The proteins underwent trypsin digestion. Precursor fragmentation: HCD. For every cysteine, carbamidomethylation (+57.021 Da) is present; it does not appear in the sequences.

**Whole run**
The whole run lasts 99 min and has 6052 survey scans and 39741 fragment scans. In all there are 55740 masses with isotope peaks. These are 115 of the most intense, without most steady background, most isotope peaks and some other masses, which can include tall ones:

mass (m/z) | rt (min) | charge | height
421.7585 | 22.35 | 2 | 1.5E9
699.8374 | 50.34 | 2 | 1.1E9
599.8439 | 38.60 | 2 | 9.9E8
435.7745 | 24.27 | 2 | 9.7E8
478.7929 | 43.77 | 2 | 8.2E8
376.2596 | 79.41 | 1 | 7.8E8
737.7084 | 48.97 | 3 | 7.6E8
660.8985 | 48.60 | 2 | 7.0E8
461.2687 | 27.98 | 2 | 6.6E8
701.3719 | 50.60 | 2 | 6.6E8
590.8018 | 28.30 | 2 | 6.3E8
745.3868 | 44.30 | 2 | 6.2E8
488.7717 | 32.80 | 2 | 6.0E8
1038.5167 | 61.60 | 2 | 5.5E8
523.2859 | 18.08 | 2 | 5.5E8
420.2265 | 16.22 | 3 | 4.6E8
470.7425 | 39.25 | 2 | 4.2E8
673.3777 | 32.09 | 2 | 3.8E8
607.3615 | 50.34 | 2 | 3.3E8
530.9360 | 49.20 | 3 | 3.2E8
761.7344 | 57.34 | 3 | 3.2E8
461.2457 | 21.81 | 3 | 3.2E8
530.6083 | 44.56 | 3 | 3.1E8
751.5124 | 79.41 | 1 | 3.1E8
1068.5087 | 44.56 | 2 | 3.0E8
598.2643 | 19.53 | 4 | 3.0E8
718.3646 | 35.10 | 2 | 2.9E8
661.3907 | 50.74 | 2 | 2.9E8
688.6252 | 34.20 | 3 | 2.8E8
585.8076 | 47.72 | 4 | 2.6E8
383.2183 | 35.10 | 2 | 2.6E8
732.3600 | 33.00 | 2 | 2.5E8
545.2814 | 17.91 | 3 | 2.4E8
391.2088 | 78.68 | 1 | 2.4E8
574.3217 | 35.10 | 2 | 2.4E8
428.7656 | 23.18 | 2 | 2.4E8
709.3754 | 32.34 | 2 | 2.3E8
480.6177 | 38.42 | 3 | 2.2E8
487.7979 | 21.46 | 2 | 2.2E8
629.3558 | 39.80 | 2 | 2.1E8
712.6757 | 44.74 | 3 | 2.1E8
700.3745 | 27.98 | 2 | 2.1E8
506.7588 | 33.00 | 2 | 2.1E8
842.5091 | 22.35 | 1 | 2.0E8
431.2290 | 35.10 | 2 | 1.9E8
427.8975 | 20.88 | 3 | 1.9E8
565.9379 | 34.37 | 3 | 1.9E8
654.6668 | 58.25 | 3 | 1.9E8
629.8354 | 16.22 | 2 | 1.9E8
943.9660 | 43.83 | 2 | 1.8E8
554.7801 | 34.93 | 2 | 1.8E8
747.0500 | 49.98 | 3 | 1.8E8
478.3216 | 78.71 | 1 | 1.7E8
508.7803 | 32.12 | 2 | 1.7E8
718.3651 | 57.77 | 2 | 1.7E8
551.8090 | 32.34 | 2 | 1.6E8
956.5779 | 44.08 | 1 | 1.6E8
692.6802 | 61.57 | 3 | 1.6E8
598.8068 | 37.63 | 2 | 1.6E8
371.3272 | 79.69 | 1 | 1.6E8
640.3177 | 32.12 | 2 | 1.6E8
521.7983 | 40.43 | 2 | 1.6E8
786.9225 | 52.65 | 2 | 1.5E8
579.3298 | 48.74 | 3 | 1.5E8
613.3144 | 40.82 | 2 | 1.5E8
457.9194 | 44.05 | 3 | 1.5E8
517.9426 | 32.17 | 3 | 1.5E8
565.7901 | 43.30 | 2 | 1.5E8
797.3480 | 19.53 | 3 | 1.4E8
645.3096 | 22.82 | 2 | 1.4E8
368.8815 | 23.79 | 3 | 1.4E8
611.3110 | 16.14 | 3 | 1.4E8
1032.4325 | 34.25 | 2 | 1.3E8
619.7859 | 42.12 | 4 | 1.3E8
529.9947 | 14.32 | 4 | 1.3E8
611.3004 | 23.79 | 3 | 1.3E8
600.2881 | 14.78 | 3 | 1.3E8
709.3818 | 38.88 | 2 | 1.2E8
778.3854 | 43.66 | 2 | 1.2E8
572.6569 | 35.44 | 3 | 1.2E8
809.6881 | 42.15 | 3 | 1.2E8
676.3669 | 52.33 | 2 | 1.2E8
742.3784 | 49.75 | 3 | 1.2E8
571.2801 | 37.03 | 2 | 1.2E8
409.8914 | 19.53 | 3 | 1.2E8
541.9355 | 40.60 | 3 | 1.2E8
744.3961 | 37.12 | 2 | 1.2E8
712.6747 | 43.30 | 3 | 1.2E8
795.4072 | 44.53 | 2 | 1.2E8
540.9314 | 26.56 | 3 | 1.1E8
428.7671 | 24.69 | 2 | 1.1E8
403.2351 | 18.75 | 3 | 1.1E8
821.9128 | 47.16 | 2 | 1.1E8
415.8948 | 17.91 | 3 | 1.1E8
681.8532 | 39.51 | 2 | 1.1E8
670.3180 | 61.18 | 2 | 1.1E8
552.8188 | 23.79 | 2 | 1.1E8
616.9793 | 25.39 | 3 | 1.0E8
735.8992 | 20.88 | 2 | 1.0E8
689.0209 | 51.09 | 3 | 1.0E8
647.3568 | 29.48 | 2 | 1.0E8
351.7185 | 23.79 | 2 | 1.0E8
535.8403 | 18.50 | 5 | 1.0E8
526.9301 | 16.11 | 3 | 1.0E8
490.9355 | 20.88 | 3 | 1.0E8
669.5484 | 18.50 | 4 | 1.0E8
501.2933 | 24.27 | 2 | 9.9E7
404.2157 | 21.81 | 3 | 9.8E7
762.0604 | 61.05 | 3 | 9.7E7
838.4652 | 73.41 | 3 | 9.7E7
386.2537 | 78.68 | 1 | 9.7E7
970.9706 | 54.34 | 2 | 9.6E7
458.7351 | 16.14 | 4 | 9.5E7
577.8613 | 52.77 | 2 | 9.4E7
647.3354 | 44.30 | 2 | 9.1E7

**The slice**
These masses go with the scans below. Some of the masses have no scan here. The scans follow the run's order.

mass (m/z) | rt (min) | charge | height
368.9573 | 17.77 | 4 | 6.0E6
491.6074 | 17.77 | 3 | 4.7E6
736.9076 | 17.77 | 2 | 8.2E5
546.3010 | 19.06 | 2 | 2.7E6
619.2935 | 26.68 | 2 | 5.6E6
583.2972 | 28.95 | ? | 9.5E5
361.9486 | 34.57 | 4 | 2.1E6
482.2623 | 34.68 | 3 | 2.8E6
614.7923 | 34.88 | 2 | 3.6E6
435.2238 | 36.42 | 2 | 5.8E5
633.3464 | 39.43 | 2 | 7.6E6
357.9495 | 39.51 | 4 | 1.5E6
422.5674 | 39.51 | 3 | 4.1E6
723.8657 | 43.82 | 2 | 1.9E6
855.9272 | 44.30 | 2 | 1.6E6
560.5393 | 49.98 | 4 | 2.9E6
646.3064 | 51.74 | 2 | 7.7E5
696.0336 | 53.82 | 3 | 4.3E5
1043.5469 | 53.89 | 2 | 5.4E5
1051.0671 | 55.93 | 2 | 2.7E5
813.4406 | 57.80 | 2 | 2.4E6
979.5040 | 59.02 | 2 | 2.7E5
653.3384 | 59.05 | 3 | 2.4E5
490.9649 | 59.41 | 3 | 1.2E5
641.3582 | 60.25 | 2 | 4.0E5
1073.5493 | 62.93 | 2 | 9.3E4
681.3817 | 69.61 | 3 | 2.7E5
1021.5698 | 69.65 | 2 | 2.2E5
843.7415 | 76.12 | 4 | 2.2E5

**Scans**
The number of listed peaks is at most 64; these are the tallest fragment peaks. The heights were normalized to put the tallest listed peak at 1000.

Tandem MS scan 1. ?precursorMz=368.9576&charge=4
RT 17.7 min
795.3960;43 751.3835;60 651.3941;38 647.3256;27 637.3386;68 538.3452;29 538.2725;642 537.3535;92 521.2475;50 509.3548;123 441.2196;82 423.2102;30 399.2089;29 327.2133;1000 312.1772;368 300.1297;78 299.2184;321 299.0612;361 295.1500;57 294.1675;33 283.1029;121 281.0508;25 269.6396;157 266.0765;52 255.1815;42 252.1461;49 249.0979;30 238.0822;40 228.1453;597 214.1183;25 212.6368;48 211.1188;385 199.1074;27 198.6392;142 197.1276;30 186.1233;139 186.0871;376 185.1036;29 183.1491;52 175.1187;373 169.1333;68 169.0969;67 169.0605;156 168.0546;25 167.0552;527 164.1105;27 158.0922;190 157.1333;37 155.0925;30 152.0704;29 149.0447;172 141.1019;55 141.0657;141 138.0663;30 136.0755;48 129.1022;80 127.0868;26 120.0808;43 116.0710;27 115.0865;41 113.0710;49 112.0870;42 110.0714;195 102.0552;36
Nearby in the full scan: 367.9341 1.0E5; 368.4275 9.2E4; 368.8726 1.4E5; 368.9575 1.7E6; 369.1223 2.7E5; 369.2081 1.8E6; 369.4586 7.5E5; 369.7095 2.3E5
Proposed peptide: ARVPLNANVPEHR - 0.99
Peaks accounted for: 175.1187 = y1 | 312.1772 = y2 | 441.2196 = y3 | 538.2725 = y4 | 269.6396 = y4++ | 637.3386 = y5 | 751.3835 = y6 | 228.1453 = b2 | 327.2133 = b3 | 164.1105 = b3++ | 212.6368 = b4++ | 537.3535 = b5 | 651.3941 = b6 | 158.0922 = y1-NH3 | 294.1675 = y2-H2O | 295.1500 = y2-NH3 | 423.2102 = y3-H2O | 521.2475 = y4-NH3 | 211.1188 = b2-NH3 | 299.2184 = a3 | 509.3548 = a5 | 169.1333 = internal-VP-CO | 186.0871 = internal-NA | 186.1233 = internal-NV-CO | 197.1276 = internal-VP | 214.1183 = internal-NV | 300.1297 = internal-NAN | 102.0552 = imm E | 110.0714 = imm H | 112.0870 = imm R-NH3

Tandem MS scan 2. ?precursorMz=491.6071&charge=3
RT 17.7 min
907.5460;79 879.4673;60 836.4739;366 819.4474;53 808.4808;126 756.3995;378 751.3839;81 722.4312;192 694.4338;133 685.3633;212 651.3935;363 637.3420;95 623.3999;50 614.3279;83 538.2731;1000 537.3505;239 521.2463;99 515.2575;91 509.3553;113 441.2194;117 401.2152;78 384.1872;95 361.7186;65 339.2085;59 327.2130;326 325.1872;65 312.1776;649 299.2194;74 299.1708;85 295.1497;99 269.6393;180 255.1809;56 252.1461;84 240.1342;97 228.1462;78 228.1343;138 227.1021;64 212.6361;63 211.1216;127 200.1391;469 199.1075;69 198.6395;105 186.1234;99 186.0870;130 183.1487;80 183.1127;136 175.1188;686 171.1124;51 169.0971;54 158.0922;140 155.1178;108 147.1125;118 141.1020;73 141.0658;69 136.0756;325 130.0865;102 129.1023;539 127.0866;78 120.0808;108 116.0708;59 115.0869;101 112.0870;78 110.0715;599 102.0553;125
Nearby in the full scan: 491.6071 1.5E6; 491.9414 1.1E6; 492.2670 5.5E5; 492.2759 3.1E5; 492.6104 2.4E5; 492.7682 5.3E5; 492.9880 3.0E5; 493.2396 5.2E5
The same neutral mass as scan 1, in a different charge state and at about the same time. Shared peaks include that scan's b6, y1, y2, y3, y4, y4++, y5 and y6.
Proposed peptide: ARVPLNANVPEHR - 0.99
Peaks accounted for: 175.1188 = y1 | 312.1776 = y2 | 441.2194 = y3 | 538.2731 = y4 | 269.6393 = y4++ | 637.3420 = y5 | 751.3839 = y6 | 228.1462 = b2 | 327.2130 = b3 | 212.6361 = b4++ | 537.3505 = b5 | 651.3935 = b6 | 722.4312 = b7 | 361.7186 = b7++ | 836.4739 = b8 | 158.0922 = y1-NH3 | 295.1497 = y2-NH3 | 521.2463 = y4-NH3 | 614.3279 = y11-H2O++ | 211.1216 = b2-NH3 | 819.4474 = b8-NH3 | 299.2194 = a3 | 509.3553 = a5 | 623.3999 = a6 | 694.4338 = a7 | 808.4808 = a8 | 186.0870 = internal-NA | 199.1075 = internal-PE-CO | 227.1021 = internal-PE | 325.1872 = internal-PLN | 102.0553 = imm E | 110.0715 = imm H | 112.0870 = imm R-NH3
Another precursor seems to contribute: NLAAVNPER [z=2] - 228.1343 = b2 | 299.1708 = b3 | 401.2152 = y3 | 515.2575 = y4 | 685.3633 = y6 | 756.3995 = y7

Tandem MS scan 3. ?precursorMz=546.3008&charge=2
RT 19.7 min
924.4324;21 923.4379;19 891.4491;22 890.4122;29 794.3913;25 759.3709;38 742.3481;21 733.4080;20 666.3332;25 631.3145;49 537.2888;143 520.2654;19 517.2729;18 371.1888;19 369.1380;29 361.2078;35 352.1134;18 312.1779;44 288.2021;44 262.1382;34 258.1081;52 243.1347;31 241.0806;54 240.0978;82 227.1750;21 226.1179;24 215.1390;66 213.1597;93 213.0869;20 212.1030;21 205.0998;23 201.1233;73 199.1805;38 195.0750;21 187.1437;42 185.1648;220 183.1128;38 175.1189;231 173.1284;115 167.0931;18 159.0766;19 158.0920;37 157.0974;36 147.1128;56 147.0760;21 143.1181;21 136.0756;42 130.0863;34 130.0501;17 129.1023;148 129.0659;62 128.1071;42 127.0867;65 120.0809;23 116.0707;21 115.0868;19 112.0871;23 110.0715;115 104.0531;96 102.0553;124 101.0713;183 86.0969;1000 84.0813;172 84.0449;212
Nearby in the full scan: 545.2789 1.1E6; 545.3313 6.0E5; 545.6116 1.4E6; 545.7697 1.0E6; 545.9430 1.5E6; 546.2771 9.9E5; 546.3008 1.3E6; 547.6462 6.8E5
Proposed peptide: ISSATSAIVDK - 0.99
Peaks accounted for: 147.1128 = y1 | 262.1382 = y2 | 361.2078 = y3 | 733.4080 = y7 | 201.1233 = b2 | 129.1023 = y1-H2O | 130.0863 = y1-NH3 | 183.1128 = b2-H2O | 173.1284 = a2 | 84.0813 = imm K-NH3 | 86.0969 = imm L/I

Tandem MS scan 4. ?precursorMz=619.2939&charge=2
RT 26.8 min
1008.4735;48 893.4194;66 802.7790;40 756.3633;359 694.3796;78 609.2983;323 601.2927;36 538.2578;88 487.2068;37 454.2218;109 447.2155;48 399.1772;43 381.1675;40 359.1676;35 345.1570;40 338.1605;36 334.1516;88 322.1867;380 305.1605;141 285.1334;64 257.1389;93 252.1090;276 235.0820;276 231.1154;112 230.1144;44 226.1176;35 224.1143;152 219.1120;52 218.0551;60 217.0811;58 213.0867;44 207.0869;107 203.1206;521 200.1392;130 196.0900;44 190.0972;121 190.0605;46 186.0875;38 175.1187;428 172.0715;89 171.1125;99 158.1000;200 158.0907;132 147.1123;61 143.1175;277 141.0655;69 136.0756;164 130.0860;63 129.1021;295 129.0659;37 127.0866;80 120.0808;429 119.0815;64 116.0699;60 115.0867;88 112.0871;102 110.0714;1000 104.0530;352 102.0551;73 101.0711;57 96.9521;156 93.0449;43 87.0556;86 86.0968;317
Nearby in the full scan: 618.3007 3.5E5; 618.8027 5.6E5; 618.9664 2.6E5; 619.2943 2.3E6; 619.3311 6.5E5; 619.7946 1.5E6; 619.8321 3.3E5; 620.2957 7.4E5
Proposed peptide: MVNHFASEFR - 0.99
Peaks accounted for: 175.1187 = y1 | 322.1867 = y2 | 538.2578 = y4 | 609.2983 = y5 | 756.3633 = y6 | 893.4194 = y7 | 447.2155 = y7++ | 231.1154 = b2 | 345.1570 = b3 | 158.0907 = y1-NH3 | 305.1605 = y2-NH3 | 203.1206 = a2 | 217.0811 = internal-SE | 219.1120 = internal-FA | 224.1143 = internal-NH-CO | 252.1090 = internal-NH | 257.1389 = internal-HF-CO | 285.1334 = internal-HF | 399.1772 = internal-NHF | 87.0556 = imm N | 102.0551 = imm E | 104.0530 = imm M | 110.0714 = imm H | 112.0871 = imm R-NH3 | 120.0808 = imm F

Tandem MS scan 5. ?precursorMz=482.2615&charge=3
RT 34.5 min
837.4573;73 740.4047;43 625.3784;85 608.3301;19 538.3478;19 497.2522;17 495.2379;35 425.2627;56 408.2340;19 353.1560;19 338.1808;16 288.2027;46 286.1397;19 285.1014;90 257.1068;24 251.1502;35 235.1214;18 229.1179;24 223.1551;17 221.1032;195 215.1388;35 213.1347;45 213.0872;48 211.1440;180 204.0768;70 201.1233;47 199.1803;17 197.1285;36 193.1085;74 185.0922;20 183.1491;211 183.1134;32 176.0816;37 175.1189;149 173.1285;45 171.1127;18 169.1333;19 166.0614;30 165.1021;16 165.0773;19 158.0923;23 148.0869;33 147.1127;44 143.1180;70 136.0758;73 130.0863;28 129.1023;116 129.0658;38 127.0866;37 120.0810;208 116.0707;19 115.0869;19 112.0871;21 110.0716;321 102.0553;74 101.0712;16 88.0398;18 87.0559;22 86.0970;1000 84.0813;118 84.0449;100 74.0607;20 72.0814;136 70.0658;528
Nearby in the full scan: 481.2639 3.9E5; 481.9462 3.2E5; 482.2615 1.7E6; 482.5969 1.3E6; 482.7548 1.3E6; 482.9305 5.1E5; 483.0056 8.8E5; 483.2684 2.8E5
Proposed peptide: M[+15.9949]HPLLPDSLHLR - 0.99
Peaks accounted for: 175.1189 = y1 | 288.2027 = y2 | 425.2627 = y3 | 213.1347 = y3++ | 538.3478 = y4 | 625.3784 = y5 | 740.4047 = y6 | 837.4573 = y7 | 285.1014 = b2 | 495.2379 = b4 | 158.0923 = y1-NH3 | 408.2340 = y3-NH3 | 221.1032 = b2-CH4SO | 257.1068 = a2 | 173.1285 = internal-SL-CO | 183.1134 = internal-SL-H2O | 183.1491 = internal-PL-CO | 185.0922 = internal-PD-CO | 201.1233 = internal-SL | 211.1440 = internal-PL | 213.0872 = internal-PD | 223.1551 = internal-LH-CO | 251.1502 = internal-LH | 338.1808 = internal-SLH | 70.0658 = imm P | 86.0970 = imm L/I | 88.0398 = imm D | 110.0716 = imm H | 112.0871 = imm R-NH3

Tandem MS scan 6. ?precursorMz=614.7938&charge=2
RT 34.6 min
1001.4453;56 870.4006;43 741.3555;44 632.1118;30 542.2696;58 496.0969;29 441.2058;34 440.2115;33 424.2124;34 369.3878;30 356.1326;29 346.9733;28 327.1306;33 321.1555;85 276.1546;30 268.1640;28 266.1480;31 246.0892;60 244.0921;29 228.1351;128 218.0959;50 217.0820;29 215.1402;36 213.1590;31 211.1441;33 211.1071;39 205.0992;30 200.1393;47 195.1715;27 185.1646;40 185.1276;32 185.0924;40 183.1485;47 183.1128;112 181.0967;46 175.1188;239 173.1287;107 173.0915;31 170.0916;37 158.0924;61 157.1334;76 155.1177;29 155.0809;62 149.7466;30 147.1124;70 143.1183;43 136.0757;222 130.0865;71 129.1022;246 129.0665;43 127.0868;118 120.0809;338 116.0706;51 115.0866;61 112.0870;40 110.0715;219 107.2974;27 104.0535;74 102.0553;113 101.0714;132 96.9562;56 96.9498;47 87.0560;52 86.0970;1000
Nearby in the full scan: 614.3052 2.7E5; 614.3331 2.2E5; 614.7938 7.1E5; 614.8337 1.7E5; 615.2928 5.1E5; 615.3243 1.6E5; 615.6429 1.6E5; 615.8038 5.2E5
Proposed peptide: INMEQAGFYR - 0.99
Peaks accounted for: 175.1188 = y1 | 542.2696 = y4 | 741.3555 = y6 | 870.4006 = y7 | 1001.4453 = y8 | 228.1351 = b2 | 158.0924 = y1-NH3 | 321.1555 = y2-NH3 | 211.1071 = b2-NH3 | 200.1393 = a2 | 129.0665 = internal-AG | 218.0959 = internal-NM-CO | 246.0892 = internal-NM | 86.0970 = imm L/I | 87.0560 = imm N | 101.0714 = imm Q | 102.0553 = imm E | 104.0535 = imm M | 112.0870 = imm R-NH3 | 120.0809 = imm F | 136.0757 = imm Y

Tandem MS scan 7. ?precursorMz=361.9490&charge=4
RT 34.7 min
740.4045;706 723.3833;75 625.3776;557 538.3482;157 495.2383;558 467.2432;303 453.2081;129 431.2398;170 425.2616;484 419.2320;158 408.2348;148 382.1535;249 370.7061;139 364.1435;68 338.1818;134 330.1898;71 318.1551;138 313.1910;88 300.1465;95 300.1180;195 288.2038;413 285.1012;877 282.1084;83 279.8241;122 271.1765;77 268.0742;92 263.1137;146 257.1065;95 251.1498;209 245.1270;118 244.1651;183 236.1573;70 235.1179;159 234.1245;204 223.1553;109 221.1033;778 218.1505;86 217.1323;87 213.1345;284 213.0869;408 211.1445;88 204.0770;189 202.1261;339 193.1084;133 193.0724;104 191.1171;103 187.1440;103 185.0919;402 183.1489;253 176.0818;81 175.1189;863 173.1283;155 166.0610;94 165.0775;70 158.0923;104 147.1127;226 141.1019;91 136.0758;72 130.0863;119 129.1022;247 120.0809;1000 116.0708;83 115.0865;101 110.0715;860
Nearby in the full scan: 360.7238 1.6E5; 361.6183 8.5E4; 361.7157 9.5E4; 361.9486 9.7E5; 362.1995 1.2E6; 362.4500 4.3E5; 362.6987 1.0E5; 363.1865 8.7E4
Same neutral mass as scan 5, in a different charge state and at about the same time. Recurring here: scan 5's b4, y1, y2, y3, y3++, y4, y5 and y6.
Proposed peptide: M[+15.9949]HPLLPDSLHLR - 0.99
Peaks accounted for: 175.1189 = y1 | 288.2038 = y2 | 425.2616 = y3 | 213.1345 = y3++ | 538.3482 = y4 | 625.3776 = y5 | 313.1910 = y5++ | 740.4045 = y6 | 370.7061 = y6++ | 419.2320 = y7++ | 279.8241 = y7+++ | 285.1012 = b2 | 382.1535 = b3 | 495.2383 = b4 | 158.0923 = y1-NH3 | 271.1765 = y2-NH3 | 408.2348 = y3-NH3 | 723.3833 = y6-NH3 | 221.1033 = b2-CH4SO | 318.1551 = b3-CH4SO | 364.1435 = b3-H2O | 431.2398 = b4-CH4SO | 257.1065 = a2 | 467.2432 = a4 | 183.1489 = internal-PL-CO | 185.0919 = internal-PD-CO | 211.1445 = internal-PL | 213.0869 = internal-PD | 223.1553 = internal-LH-CO | 235.1179 = internal-HP | 251.1498 = internal-LH | 282.1084 = internal-PDS-H2O | 300.1180 = internal-PDS | 338.1818 = internal-SLH | 453.2081 = internal-DSLH | 110.0715 = imm H

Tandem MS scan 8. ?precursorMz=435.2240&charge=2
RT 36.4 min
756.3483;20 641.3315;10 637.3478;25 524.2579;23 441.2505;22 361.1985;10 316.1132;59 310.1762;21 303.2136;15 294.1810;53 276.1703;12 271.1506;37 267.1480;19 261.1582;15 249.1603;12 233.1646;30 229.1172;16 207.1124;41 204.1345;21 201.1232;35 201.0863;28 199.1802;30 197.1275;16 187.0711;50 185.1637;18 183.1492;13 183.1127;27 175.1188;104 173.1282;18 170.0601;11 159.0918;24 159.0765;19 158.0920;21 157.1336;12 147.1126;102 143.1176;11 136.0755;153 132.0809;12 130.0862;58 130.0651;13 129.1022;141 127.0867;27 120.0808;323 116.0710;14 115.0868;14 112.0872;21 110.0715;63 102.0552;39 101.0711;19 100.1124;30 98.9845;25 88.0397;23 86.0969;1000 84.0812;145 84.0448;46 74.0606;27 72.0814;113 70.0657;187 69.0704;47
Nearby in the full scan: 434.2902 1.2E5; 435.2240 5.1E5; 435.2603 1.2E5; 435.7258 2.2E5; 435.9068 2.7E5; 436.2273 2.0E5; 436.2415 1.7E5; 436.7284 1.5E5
Proposed peptide: IDAEFFK - 0.95
Peaks accounted for: 147.1126 = y1 | 294.1810 = y2 | 441.2505 = y3 | 641.3315 = y5 | 756.3483 = y6 | 229.1172 = b2 | 129.1022 = y1-H2O | 130.0862 = y1-NH3 | 276.1703 = y2-H2O | 201.1232 = a2 | 159.0765 = internal-DA-CO | 187.0711 = internal-DA | 201.0863 = internal-AE | 316.1132 = internal-DAE | 84.0448 = imm E-H2O | 84.0812 = imm K-NH3 | 86.0969 = imm L/I | 88.0397 = imm D | 102.0552 = imm E | 120.0808 = imm F

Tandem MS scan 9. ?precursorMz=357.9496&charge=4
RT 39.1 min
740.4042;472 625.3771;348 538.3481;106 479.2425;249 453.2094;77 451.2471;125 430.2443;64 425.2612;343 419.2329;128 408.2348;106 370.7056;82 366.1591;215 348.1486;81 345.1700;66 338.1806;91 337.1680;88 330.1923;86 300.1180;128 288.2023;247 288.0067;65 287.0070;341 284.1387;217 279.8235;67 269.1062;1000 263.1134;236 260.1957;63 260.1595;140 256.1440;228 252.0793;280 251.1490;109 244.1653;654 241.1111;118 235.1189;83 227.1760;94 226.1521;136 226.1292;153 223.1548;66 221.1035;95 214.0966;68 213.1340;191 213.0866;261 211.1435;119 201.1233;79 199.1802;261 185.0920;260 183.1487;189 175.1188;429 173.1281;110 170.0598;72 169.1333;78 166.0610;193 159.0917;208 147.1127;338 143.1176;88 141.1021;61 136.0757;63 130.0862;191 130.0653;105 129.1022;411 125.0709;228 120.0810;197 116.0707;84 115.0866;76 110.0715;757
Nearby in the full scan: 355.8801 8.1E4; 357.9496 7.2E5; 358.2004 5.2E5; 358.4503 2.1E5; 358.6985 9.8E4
Against scan 5, this peptide measures about 15.99 Da lighter. The peaks in common include that scan's y1, y2, y3, y3++, y4, y5 and y6. Shifted by that mass: that scan's b2 to 269.1062, b4 to 479.2425.
Proposed peptide: MHPLLPDSLHLR - 0.99
Peaks accounted for: 175.1188 = y1 | 288.2023 = y2 | 425.2612 = y3 | 213.1340 = y3++ | 538.3481 = y4 | 625.3771 = y5 | 740.4042 = y6 | 370.7056 = y6++ | 419.2329 = y7++ | 279.8235 = y7+++ | 269.1062 = b2 | 366.1591 = b3 | 479.2425 = b4 | 408.2348 = y3-NH3 | 348.1486 = b3-H2O | 241.1111 = a2 | 451.2471 = a4 | 300.1180 = internal-PDS | 338.1806 = internal-SLH | 453.2094 = internal-DSLH | 110.0715 = imm H

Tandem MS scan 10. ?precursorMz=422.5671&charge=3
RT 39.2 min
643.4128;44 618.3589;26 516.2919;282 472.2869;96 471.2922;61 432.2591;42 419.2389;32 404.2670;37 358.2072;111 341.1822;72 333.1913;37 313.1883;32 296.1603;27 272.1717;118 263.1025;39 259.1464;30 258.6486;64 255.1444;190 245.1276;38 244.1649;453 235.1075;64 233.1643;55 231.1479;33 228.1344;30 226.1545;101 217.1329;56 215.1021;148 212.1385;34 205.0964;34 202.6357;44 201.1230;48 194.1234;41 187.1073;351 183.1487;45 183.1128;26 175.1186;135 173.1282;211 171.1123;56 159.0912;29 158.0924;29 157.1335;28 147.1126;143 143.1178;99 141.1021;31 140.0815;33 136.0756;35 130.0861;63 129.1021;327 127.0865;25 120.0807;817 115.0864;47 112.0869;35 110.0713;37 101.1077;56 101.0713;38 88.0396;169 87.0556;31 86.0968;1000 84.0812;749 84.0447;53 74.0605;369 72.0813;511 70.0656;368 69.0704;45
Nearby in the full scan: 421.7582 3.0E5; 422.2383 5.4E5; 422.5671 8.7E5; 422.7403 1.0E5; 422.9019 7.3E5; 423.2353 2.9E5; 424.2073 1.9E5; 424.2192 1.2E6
Proposed peptide: KFGVTDFINPK - 0.99
Peaks accounted for: 147.1126 = y1 | 74.0605 = y1++ | 244.1649 = y2 | 358.2072 = y3 | 471.2922 = y4 | 618.3589 = y5 | 333.1913 = b3 | 432.2591 = b4 | 129.1021 = y1-H2O | 130.0861 = y1-NH3 | 226.1545 = y2-H2O | 341.1822 = y3-NH3 | 259.1464 = b2-NH3 | 158.0924 = b3-H2O++ | 101.1077 = a1 | 404.2670 = a4 | 173.1282 = internal-VT-CO | 183.1128 = internal-VT-H2O | 201.1230 = internal-VT | 205.0964 = internal-FG | 228.1344 = internal-IN | 235.1075 = internal-DF-CO | 263.1025 = internal-DF | 70.0656 = imm P | 72.0813 = imm V | 84.0812 = imm K-NH3 | 86.0968 = imm L/I | 87.0556 = imm N | 88.0396 = imm D | 120.0807 = imm F

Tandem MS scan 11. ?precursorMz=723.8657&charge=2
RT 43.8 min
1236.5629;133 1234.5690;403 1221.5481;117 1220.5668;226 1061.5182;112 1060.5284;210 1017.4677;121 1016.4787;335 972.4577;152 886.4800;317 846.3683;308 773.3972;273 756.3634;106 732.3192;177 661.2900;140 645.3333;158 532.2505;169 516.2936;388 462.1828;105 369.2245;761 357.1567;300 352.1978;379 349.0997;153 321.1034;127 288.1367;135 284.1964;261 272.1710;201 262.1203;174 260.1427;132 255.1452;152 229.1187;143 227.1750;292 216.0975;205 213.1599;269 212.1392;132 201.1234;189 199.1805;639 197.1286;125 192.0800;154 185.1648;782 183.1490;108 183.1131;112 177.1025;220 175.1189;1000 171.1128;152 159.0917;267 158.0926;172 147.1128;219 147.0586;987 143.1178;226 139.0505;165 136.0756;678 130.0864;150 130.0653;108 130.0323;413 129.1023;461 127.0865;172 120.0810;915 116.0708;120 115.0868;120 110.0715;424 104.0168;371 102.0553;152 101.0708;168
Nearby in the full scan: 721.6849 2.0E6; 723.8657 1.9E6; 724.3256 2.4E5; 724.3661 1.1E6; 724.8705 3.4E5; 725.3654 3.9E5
Proposed peptide: LLGFGINAENNER - 0.45 or LIGFGINAENNER - 0.45
Peaks accounted for under the best match: 175.1189 = y1 | 532.2505 = y4 | 661.2900 = y5 | 732.3192 = y6 | 846.3683 = y7 | 1016.4787 = y9 | 1220.5668 = y11 | 227.1750 = b2 | 284.1964 = b3 | 158.0926 = y1-NH3 | 199.1805 = a2 | 262.1203 = internal-GFG | 102.0553 = imm E | 120.0810 = imm F

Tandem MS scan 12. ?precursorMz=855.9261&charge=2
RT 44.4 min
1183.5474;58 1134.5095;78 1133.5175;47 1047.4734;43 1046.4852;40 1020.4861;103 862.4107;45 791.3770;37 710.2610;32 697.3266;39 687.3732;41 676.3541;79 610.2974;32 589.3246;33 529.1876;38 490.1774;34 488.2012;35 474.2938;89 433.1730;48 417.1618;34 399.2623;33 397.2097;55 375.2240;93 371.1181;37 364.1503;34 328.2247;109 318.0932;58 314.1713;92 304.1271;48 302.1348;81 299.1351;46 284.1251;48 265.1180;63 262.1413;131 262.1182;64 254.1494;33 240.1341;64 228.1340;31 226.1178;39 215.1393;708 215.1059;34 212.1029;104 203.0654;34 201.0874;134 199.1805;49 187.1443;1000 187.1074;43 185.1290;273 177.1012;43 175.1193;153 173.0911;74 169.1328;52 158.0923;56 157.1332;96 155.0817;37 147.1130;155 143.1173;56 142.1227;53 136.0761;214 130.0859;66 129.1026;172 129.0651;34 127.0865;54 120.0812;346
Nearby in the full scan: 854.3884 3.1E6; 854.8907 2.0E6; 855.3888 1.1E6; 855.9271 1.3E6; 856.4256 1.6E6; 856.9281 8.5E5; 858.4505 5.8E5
Proposed peptide: TIIAEYGTADSDVLDK - 0.99
Peaks accounted for: 147.1130 = y1 | 262.1413 = y2 | 375.2240 = y3 | 474.2938 = y4 | 589.3246 = y5 | 676.3541 = y6 | 791.3770 = y7 | 862.4107 = y8 | 1020.4861 = y10 | 1183.5474 = y11 | 215.1393 = b2 | 328.2247 = b3 | 399.2623 = b4 | 129.1026 = y1-H2O | 130.0859 = y1-NH3 | 187.1443 = a2 | 155.0817 = internal-TA-H2O | 157.1332 = internal-IA-CO | 173.0911 = internal-TA | 185.1290 = internal-IA | 201.0874 = internal-AE | 203.0654 = internal-DS | 284.1251 = internal-SDV-H2O | 302.1348 = internal-SDV | 314.1713 = internal-IAE | 318.0932 = internal-DSD | 364.1503 = internal-AEY | 417.1618 = internal-DSDV | 136.0761 = imm Y

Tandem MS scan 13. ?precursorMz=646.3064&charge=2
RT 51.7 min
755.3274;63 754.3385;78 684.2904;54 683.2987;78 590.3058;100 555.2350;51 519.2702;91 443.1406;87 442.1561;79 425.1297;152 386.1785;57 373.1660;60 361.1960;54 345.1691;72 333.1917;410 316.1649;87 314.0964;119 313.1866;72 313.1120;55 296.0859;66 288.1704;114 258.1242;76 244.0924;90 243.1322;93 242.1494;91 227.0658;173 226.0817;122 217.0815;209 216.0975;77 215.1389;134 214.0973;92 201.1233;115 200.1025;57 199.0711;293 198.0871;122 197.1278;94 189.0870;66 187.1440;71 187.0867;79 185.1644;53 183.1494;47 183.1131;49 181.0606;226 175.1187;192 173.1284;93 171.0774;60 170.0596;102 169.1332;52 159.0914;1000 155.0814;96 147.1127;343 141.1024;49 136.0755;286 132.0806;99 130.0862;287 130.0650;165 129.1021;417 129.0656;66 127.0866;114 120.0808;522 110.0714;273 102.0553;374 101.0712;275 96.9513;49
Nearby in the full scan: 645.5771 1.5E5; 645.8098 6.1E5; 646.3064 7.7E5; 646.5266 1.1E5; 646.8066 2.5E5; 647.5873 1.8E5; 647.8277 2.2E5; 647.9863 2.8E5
Proposed peptide: QDSELQAWWK picked at isotope +1 - 0.85
Peaks accounted for: 147.1127 = y1 | 333.1917 = y2 | 519.2702 = y3 | 590.3058 = y4 | 244.0924 = b2 | 129.1021 = y1-H2O | 130.0862 = y1-NH3 | 316.1649 = y2-NH3 | 226.0817 = b2-H2O | 227.0658 = b2-NH3 | 313.1120 = b3-H2O | 314.0964 = b3-NH3 | 442.1561 = b4-H2O | 443.1406 = b4-NH3 | 555.2350 = b5-H2O | 683.2987 = b6-H2O | 754.3385 = b7-H2O | 101.0712 = a1 | 216.0975 = a2 | 313.1866 = internal-LQA | 386.1785 = internal-QAW | 102.0553 = imm E | 159.0914 = imm W

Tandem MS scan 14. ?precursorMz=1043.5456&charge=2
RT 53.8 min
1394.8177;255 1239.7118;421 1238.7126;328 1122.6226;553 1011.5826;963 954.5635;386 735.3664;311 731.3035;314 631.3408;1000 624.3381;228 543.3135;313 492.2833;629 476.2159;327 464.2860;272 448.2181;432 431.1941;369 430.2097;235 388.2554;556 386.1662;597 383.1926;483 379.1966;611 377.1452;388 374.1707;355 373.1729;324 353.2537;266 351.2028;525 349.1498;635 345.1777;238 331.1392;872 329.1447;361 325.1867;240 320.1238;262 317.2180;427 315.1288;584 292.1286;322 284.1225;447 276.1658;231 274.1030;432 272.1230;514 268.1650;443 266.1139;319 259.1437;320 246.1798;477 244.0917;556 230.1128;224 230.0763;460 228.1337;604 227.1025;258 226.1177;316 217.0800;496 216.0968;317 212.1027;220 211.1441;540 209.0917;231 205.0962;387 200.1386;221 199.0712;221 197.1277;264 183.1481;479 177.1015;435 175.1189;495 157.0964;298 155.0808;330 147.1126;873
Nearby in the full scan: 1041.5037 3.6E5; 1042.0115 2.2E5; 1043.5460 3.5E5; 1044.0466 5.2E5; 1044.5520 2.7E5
Proposed peptide: VGDGFSEGVVQGPLINEAAVK - 0.99
Peaks accounted for: 147.1126 = y1 | 246.1798 = y2 | 317.2180 = y3 | 388.2554 = y4 | 631.3408 = y6 | 954.5635 = y9 | 1011.5826 = y10 | 1238.7126 = y12 | 1394.8177 = y14 | 157.0964 = b2 | 272.1230 = b3 | 329.1447 = b4 | 476.2159 = b5 | 1122.6226 = y11-NH3 | 731.3035 = b8-H2O | 448.2181 = a5 | 230.0763 = internal-GDG | 268.1650 = internal-GPL | 274.1030 = internal-SEG | 292.1286 = internal-GFS | 315.1288 = internal-NEA | 320.1238 = internal-DGF | 373.1729 = internal-SEGV | 377.1452 = internal-GDGF | 386.1662 = internal-NEAA | 1239.7118 = y12 isotope

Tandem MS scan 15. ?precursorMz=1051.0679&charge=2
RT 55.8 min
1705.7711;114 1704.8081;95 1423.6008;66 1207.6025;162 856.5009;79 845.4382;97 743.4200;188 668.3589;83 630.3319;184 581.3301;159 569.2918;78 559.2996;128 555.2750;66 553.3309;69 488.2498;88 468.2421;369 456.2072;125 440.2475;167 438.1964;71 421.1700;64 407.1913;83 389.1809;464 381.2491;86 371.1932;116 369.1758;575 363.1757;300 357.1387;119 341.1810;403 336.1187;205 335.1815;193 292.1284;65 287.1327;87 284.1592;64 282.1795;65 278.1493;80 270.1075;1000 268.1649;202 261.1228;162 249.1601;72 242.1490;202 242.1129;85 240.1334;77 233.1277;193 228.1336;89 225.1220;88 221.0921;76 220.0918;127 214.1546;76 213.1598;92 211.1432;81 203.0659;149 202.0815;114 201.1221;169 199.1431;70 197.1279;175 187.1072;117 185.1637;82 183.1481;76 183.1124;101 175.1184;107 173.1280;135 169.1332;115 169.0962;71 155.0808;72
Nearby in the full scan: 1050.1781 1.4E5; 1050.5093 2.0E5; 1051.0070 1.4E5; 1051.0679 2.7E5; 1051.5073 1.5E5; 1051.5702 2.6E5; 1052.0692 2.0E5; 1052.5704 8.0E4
Proposed peptide: LSPGDVVIIPAGHPVAISASSN - 0.80
Peaks accounted for: 220.0918 = y2 | 845.4382 = y9 | 1207.6025 = y13 | 201.1221 = b2 | 569.2918 = b6 | 668.3589 = b7 | 202.0815 = y2-H2O | 203.0659 = y2-NH3 | 183.1124 = b2-H2O | 173.1280 = a2

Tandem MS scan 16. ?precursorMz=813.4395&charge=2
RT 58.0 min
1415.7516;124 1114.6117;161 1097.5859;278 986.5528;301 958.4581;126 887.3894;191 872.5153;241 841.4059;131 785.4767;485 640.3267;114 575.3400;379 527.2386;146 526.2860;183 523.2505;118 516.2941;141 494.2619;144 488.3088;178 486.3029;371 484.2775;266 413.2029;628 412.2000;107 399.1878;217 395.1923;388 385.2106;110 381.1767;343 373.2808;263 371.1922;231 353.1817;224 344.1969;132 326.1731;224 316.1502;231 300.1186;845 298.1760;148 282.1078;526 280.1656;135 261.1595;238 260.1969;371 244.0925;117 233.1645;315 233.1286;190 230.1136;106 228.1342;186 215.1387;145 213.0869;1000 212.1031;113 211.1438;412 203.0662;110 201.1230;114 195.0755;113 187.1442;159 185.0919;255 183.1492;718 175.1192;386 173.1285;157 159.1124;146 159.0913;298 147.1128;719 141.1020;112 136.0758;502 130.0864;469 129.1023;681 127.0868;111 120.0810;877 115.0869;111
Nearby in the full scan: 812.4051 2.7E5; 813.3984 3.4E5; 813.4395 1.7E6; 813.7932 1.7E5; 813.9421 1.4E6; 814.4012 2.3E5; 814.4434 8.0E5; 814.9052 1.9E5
Proposed peptide: LPDSVQNSPISDLLK - 0.99
Peaks accounted for: 147.1128 = y1 | 260.1969 = y2 | 373.2808 = y3 | 488.3088 = y4 | 575.3400 = y5 | 785.4767 = y7 | 872.5153 = y8 | 986.5528 = y9 | 1114.6117 = y10 | 211.1438 = b2 | 326.1731 = b3 | 413.2029 = b4 | 640.3267 = b6 | 841.4059 = b8 | 129.1023 = y1-H2O | 130.0864 = y1-NH3 | 1097.5859 = y10-NH3 | 395.1923 = b4-H2O | 494.2619 = b5-H2O | 183.1492 = a2 | 298.1760 = a3 | 385.2106 = a4 | 282.1078 = internal-PDS-H2O | 300.1186 = internal-PDS | 316.1502 = internal-ISD | 399.1878 = internal-PDSV | 526.2860 = internal-PISDL

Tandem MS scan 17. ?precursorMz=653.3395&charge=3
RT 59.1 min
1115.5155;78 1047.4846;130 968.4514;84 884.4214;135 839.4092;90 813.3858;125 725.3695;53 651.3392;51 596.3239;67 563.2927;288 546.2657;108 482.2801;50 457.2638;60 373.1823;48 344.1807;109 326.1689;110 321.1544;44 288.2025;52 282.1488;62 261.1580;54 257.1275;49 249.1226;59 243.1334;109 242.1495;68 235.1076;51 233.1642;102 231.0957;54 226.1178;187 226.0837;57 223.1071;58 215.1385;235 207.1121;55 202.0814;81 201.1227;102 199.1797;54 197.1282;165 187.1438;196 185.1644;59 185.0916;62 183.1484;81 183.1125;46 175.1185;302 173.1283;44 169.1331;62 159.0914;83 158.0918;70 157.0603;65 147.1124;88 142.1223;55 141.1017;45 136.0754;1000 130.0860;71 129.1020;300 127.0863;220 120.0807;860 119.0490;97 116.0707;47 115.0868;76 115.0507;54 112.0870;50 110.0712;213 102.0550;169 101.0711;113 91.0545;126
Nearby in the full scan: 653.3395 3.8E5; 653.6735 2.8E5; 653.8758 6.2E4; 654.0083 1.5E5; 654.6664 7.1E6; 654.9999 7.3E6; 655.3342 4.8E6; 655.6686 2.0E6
Proposed peptide: LTELLQNVYASYPQYR - 0.99
Peaks accounted for: 175.1185 = y1 | 563.2927 = y4 | 282.1488 = y4++ | 813.3858 = y6 | 884.4214 = y7 | 1047.4846 = y8 | 215.1385 = b2 | 344.1807 = b3 | 457.2638 = b4 | 158.0918 = y1-NH3 | 321.1544 = y2-NH3 | 546.2657 = y4-NH3 | 197.1282 = b2-H2O | 326.1689 = b3-H2O | 187.1438 = a2 | 101.0711 = imm Q | 102.0550 = imm E | 112.0870 = imm R-NH3 | 136.0754 = imm Y

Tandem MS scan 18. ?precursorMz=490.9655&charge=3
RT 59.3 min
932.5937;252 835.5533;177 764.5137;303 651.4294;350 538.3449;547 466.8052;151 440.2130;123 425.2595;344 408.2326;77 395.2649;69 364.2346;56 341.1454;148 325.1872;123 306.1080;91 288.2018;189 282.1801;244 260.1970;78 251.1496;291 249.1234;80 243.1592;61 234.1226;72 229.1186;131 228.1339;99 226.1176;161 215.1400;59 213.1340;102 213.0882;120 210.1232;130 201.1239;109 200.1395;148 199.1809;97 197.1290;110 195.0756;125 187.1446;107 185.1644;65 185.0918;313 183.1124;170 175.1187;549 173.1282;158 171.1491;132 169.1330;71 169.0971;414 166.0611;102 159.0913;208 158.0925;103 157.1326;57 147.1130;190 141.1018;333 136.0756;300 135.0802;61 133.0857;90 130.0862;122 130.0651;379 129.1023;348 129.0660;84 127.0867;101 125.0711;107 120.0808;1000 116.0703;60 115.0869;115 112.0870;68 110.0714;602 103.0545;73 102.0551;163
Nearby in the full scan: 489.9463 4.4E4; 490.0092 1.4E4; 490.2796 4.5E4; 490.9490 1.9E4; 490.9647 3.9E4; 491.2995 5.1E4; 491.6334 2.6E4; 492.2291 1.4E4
Proposed peptide: DPQVVPALILHLR - 0.99
Peaks accounted for: 175.1187 = y1 | 288.2018 = y2 | 425.2595 = y3 | 213.1340 = y3++ | 538.3449 = y4 | 651.4294 = y5 | 764.5137 = y6 | 835.5533 = y7 | 932.5937 = y8 | 466.8052 = y8++ | 213.0882 = b2 | 341.1454 = b3 | 440.2130 = b4 | 158.0925 = y1-NH3 | 408.2326 = y3-NH3 | 195.0756 = b2-H2O | 185.0918 = a2 | 282.1801 = internal-PAL | 325.1872 = internal-PQV | 364.2346 = internal-ILH | 395.2649 = internal-PALI | 110.0714 = imm H | 112.0870 = imm R-NH3

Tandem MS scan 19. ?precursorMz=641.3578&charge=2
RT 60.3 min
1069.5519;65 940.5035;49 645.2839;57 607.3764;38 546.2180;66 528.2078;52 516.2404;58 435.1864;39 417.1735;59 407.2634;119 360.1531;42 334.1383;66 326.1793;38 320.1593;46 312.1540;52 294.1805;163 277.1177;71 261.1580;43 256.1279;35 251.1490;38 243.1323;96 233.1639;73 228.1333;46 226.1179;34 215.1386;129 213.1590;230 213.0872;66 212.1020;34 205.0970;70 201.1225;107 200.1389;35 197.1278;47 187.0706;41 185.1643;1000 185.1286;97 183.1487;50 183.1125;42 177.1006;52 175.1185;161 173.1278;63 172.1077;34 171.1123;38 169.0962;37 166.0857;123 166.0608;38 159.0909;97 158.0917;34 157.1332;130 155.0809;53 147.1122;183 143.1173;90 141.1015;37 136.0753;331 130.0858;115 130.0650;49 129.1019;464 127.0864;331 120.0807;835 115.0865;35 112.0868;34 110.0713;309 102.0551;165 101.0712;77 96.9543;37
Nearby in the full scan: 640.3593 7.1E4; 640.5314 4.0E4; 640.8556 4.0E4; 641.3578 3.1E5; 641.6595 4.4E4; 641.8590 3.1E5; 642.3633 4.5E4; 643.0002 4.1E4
Proposed peptide: VIEGFETVLFK - 0.99
Peaks accounted for: 147.1122 = y1 | 294.1805 = y2 | 407.2634 = y3 | 607.3764 = y5 | 940.5035 = y8 | 1069.5519 = y9 | 213.1590 = b2 | 129.1019 = y1-H2O | 130.0858 = y1-NH3 | 185.1643 = a2 | 334.1383 = internal-EGF | 435.1864 = internal-GFET | 102.0551 = imm E | 120.0807 = imm F

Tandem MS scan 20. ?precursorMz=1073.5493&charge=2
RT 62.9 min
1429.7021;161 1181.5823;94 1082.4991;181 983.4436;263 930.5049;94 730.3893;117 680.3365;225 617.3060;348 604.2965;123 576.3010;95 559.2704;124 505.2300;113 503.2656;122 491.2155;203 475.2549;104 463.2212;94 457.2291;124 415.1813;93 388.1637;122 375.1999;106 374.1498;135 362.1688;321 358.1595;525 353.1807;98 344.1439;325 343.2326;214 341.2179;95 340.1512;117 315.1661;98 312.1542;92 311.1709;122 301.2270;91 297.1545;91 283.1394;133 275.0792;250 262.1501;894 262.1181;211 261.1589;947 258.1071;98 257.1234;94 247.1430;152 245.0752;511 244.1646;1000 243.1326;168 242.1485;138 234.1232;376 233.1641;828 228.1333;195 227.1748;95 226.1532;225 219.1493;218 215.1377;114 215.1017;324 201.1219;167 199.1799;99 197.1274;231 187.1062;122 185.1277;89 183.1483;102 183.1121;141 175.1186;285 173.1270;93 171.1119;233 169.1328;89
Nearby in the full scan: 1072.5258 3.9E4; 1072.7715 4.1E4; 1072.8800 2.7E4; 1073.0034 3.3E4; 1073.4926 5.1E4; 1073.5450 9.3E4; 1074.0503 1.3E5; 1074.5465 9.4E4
Proposed peptide: IFVDELGAQENSLINCVPK - 0.99
Peaks accounted for: 244.1646 = y2 | 343.2326 = y3 | 503.2656 = y4 | 617.3060 = y5 | 730.3893 = y6 | 930.5049 = y8 | 1429.7021 = y13 | 261.1589 = b2 | 475.2549 = b4 | 604.2965 = b5 | 226.1532 = y2-H2O | 233.1641 = a2 | 576.3010 = a5 | 242.1485 = internal-LGA | 257.1234 = internal-GAQ | 297.1545 = internal-NSL-H2O | 315.1661 = internal-NSL | 340.1512 = internal-DEL-H2O | 341.2179 = internal-LIN | 344.1439 = internal-VDE | 358.1595 = internal-DEL | 362.1688 = internal-FVD | 374.1498 = internal-NCV | 388.1637 = internal-INC | 415.1813 = internal-DELG | 457.2291 = internal-VDEL | 491.2155 = internal-FVDE

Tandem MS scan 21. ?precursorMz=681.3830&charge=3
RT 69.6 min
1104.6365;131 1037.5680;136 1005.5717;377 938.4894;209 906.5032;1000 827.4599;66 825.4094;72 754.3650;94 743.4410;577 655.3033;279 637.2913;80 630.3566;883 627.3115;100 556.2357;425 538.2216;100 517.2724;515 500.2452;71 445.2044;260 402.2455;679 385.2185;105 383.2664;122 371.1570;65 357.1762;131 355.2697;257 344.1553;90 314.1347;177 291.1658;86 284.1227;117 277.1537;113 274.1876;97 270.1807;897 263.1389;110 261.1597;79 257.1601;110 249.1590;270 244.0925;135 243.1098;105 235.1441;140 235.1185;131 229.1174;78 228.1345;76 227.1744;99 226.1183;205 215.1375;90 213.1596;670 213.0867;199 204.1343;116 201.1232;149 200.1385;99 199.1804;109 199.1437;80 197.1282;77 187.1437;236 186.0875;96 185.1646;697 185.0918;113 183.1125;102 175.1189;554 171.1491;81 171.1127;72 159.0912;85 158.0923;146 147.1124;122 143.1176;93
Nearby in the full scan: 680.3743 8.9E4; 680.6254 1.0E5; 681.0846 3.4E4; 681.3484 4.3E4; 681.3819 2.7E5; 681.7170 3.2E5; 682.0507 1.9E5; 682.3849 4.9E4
Proposed peptide: VLGLPDTGGQVVYILDQVR - 0.99
Peaks accounted for: 175.1189 = y1 | 274.1876 = y2 | 402.2455 = y3 | 517.2724 = y4 | 630.3566 = y5 | 743.4410 = y6 | 906.5032 = y7 | 1005.5717 = y8 | 1104.6365 = y9 | 213.1596 = b2 | 270.1807 = b3 | 383.2664 = b4 | 938.4894 = b10 | 1037.5680 = b11 | 158.0923 = y1-NH3 | 257.1601 = y2-NH3 | 385.2185 = y3-NH3 | 500.2452 = y4-NH3 | 185.1646 = a2 | 355.2697 = a4 | 143.1176 = internal-LG-CO | 171.1127 = internal-LG | 171.1491 = internal-VV-CO | 185.0918 = internal-PD-CO | 186.0875 = internal-GQ | 199.1437 = internal-VV | 199.1804 = internal-IL-CO | 200.1385 = internal-QV-CO | 201.1232 = internal-LD-CO | 213.0867 = internal-PD | 227.1744 = internal-IL | 228.1345 = internal-QV | 229.1174 = internal-LD | 235.1441 = internal-VY-CO | 243.1098 = internal-GGQ | 244.0925 = internal-DQ | 249.1590 = internal-YI-CO | 263.1389 = internal-VY | 277.1537 = internal-YI | 314.1347 = internal-PDT | 344.1553 = internal-TGGQ | 357.1762 = internal-LDQ | 371.1570 = internal-PDTG | 556.2357 = internal-PDTGGQ

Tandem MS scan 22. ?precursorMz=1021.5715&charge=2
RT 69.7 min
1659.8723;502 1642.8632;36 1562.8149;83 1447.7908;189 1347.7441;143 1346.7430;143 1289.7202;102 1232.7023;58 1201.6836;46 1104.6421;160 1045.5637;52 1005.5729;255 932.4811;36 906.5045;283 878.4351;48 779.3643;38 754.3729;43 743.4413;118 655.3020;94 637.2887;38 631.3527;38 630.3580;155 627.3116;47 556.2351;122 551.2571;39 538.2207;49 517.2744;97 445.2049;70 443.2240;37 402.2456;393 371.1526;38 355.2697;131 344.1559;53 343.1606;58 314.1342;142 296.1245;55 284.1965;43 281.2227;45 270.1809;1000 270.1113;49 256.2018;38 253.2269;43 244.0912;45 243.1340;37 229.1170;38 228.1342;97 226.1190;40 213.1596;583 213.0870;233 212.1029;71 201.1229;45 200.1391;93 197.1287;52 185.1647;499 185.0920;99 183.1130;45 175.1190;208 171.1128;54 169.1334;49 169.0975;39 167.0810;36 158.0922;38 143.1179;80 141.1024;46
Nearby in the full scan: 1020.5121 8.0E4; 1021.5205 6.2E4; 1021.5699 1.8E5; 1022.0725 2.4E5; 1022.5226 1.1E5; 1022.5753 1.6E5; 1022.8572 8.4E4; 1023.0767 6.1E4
Same neutral mass as scan 21, at another charge and at about the same time. The peaks in common include scan 21's y1, y3, y4, y5, y6, y7, y8 and y9.
Proposed peptide: VLGLPDTGGQVVYILDQVR - 0.99
Peaks accounted for: 175.1190 = y1 | 402.2456 = y3 | 517.2744 = y4 | 630.3580 = y5 | 743.4413 = y6 | 906.5045 = y7 | 1005.5729 = y8 | 1104.6421 = y9 | 1232.7023 = y10 | 1289.7202 = y11 | 1346.7430 = y12 | 1447.7908 = y13 | 1562.8149 = y14 | 1659.8723 = y15 | 213.1596 = b2 | 270.1809 = b3 | 158.0922 = y1-NH3 | 185.1647 = a2 | 143.1179 = internal-LG-CO | 171.1128 = internal-LG | 185.0920 = internal-PD-CO | 200.1391 = internal-QV-CO | 201.1229 = internal-LD-CO | 213.0870 = internal-PD | 228.1342 = internal-QV | 229.1170 = internal-LD | 244.0912 = internal-DQ | 284.1965 = internal-LGL | 296.1245 = internal-PDT-H2O | 314.1342 = internal-PDT | 343.1606 = internal-DQV | 344.1559 = internal-TGGQ | 556.2351 = internal-PDTGGQ | 1347.7441 = y12 isotope

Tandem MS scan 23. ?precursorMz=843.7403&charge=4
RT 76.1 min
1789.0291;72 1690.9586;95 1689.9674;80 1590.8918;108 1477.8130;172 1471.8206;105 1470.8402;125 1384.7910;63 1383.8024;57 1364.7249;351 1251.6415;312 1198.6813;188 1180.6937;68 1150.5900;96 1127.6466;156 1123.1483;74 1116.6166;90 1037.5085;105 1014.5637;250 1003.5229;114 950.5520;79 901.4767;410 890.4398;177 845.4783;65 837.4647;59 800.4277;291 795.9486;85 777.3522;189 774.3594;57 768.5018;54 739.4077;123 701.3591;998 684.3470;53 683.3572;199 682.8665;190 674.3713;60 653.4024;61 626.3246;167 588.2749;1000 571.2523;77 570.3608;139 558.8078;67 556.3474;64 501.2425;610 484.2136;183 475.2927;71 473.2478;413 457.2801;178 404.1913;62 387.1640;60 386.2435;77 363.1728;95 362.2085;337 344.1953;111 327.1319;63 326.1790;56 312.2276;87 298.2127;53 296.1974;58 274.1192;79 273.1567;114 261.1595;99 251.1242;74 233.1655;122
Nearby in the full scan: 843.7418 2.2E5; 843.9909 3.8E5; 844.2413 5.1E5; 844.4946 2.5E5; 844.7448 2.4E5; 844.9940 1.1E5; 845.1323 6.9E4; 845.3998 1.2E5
Proposed peptide: TIFLPQHIDADLILVVLSGKAILTVLSPNDR - 0.99
Peaks accounted for: 404.1913 = y3 | 501.2425 = y4 | 251.1242 = y4++ | 588.2749 = y5 | 701.3591 = y6 | 800.4277 = y7 | 901.4767 = y8 | 1014.5637 = y9 | 1127.6466 = y10 | 1198.6813 = y11 | 1383.8024 = y13 | 1470.8402 = y14 | 362.2085 = b3 | 475.2927 = b4 | 837.4647 = b7 | 950.5520 = b8 | 1251.6415 = b11 | 626.3246 = b11++ | 1364.7249 = b12 | 682.8665 = b12++ | 1477.8130 = b13 | 739.4077 = b13++ | 1590.8918 = b14 | 795.9486 = b14++ | 1689.9674 = b15 | 845.4783 = b15++ | 1789.0291 = b16 | 1123.1483 = b21++ | 387.1640 = y3-NH3 | 484.2136 = y4-NH3 | 571.2523 = y5-NH3 | 344.1953 = b3-H2O | 457.2801 = b4-H2O | 233.1655 = internal-IF-CO | 261.1595 = internal-IF | 273.1567 = internal-SGK | 298.2127 = internal-AIL | 312.2276 = internal-LVV | 327.1319 = internal-PND | 386.2435 = internal-LSGK | 1690.9586 = b15 isotope

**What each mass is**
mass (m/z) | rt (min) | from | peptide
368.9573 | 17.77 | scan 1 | ARVPLNANVPEHR
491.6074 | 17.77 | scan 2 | ARVPLNANVPEHR
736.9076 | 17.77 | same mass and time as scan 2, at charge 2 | ARVPLNANVPEHR
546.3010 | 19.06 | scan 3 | ISSATSAIVDK
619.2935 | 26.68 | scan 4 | MVNHFASEFR
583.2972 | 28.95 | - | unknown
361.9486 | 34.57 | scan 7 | M[+15.9949]HPLLPDSLHLR
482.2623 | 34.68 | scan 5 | M[+15.9949]HPLLPDSLHLR
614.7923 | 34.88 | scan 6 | INMEQAGFYR
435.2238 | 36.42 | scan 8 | IDAEFFK
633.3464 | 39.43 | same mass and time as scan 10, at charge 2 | KFGVTDFINPK
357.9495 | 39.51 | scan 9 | MHPLLPDSLHLR
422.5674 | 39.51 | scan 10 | KFGVTDFINPK
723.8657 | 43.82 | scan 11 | LLGFGINAENNER (I or L uncertain)
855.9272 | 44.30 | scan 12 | TIIAEYGTADSDVLDK
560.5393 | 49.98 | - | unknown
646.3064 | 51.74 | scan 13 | QDSELQAWWK picked at isotope +1
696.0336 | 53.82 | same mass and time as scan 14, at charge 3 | VGDGFSEGVVQGPLINEAAVK
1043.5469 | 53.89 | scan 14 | VGDGFSEGVVQGPLINEAAVK
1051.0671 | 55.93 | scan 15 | LSPGDVVIIPAGHPVAISASSN (uncertain)
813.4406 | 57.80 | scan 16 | LPDSVQNSPISDLLK
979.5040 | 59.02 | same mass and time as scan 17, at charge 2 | LTELLQNVYASYPQYR
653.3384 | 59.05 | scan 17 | LTELLQNVYASYPQYR
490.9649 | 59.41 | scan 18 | DPQVVPALILHLR
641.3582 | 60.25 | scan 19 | VIEGFETVLFK
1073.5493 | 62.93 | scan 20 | IFVDELGAQENSLINCVPK
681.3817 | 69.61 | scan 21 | VLGLPDTGGQVVYILDQVR
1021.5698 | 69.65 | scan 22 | VLGLPDTGGQVVYILDQVR
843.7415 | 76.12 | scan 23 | TIFLPQHIDADLILVVLSGKAILTVLSPNDR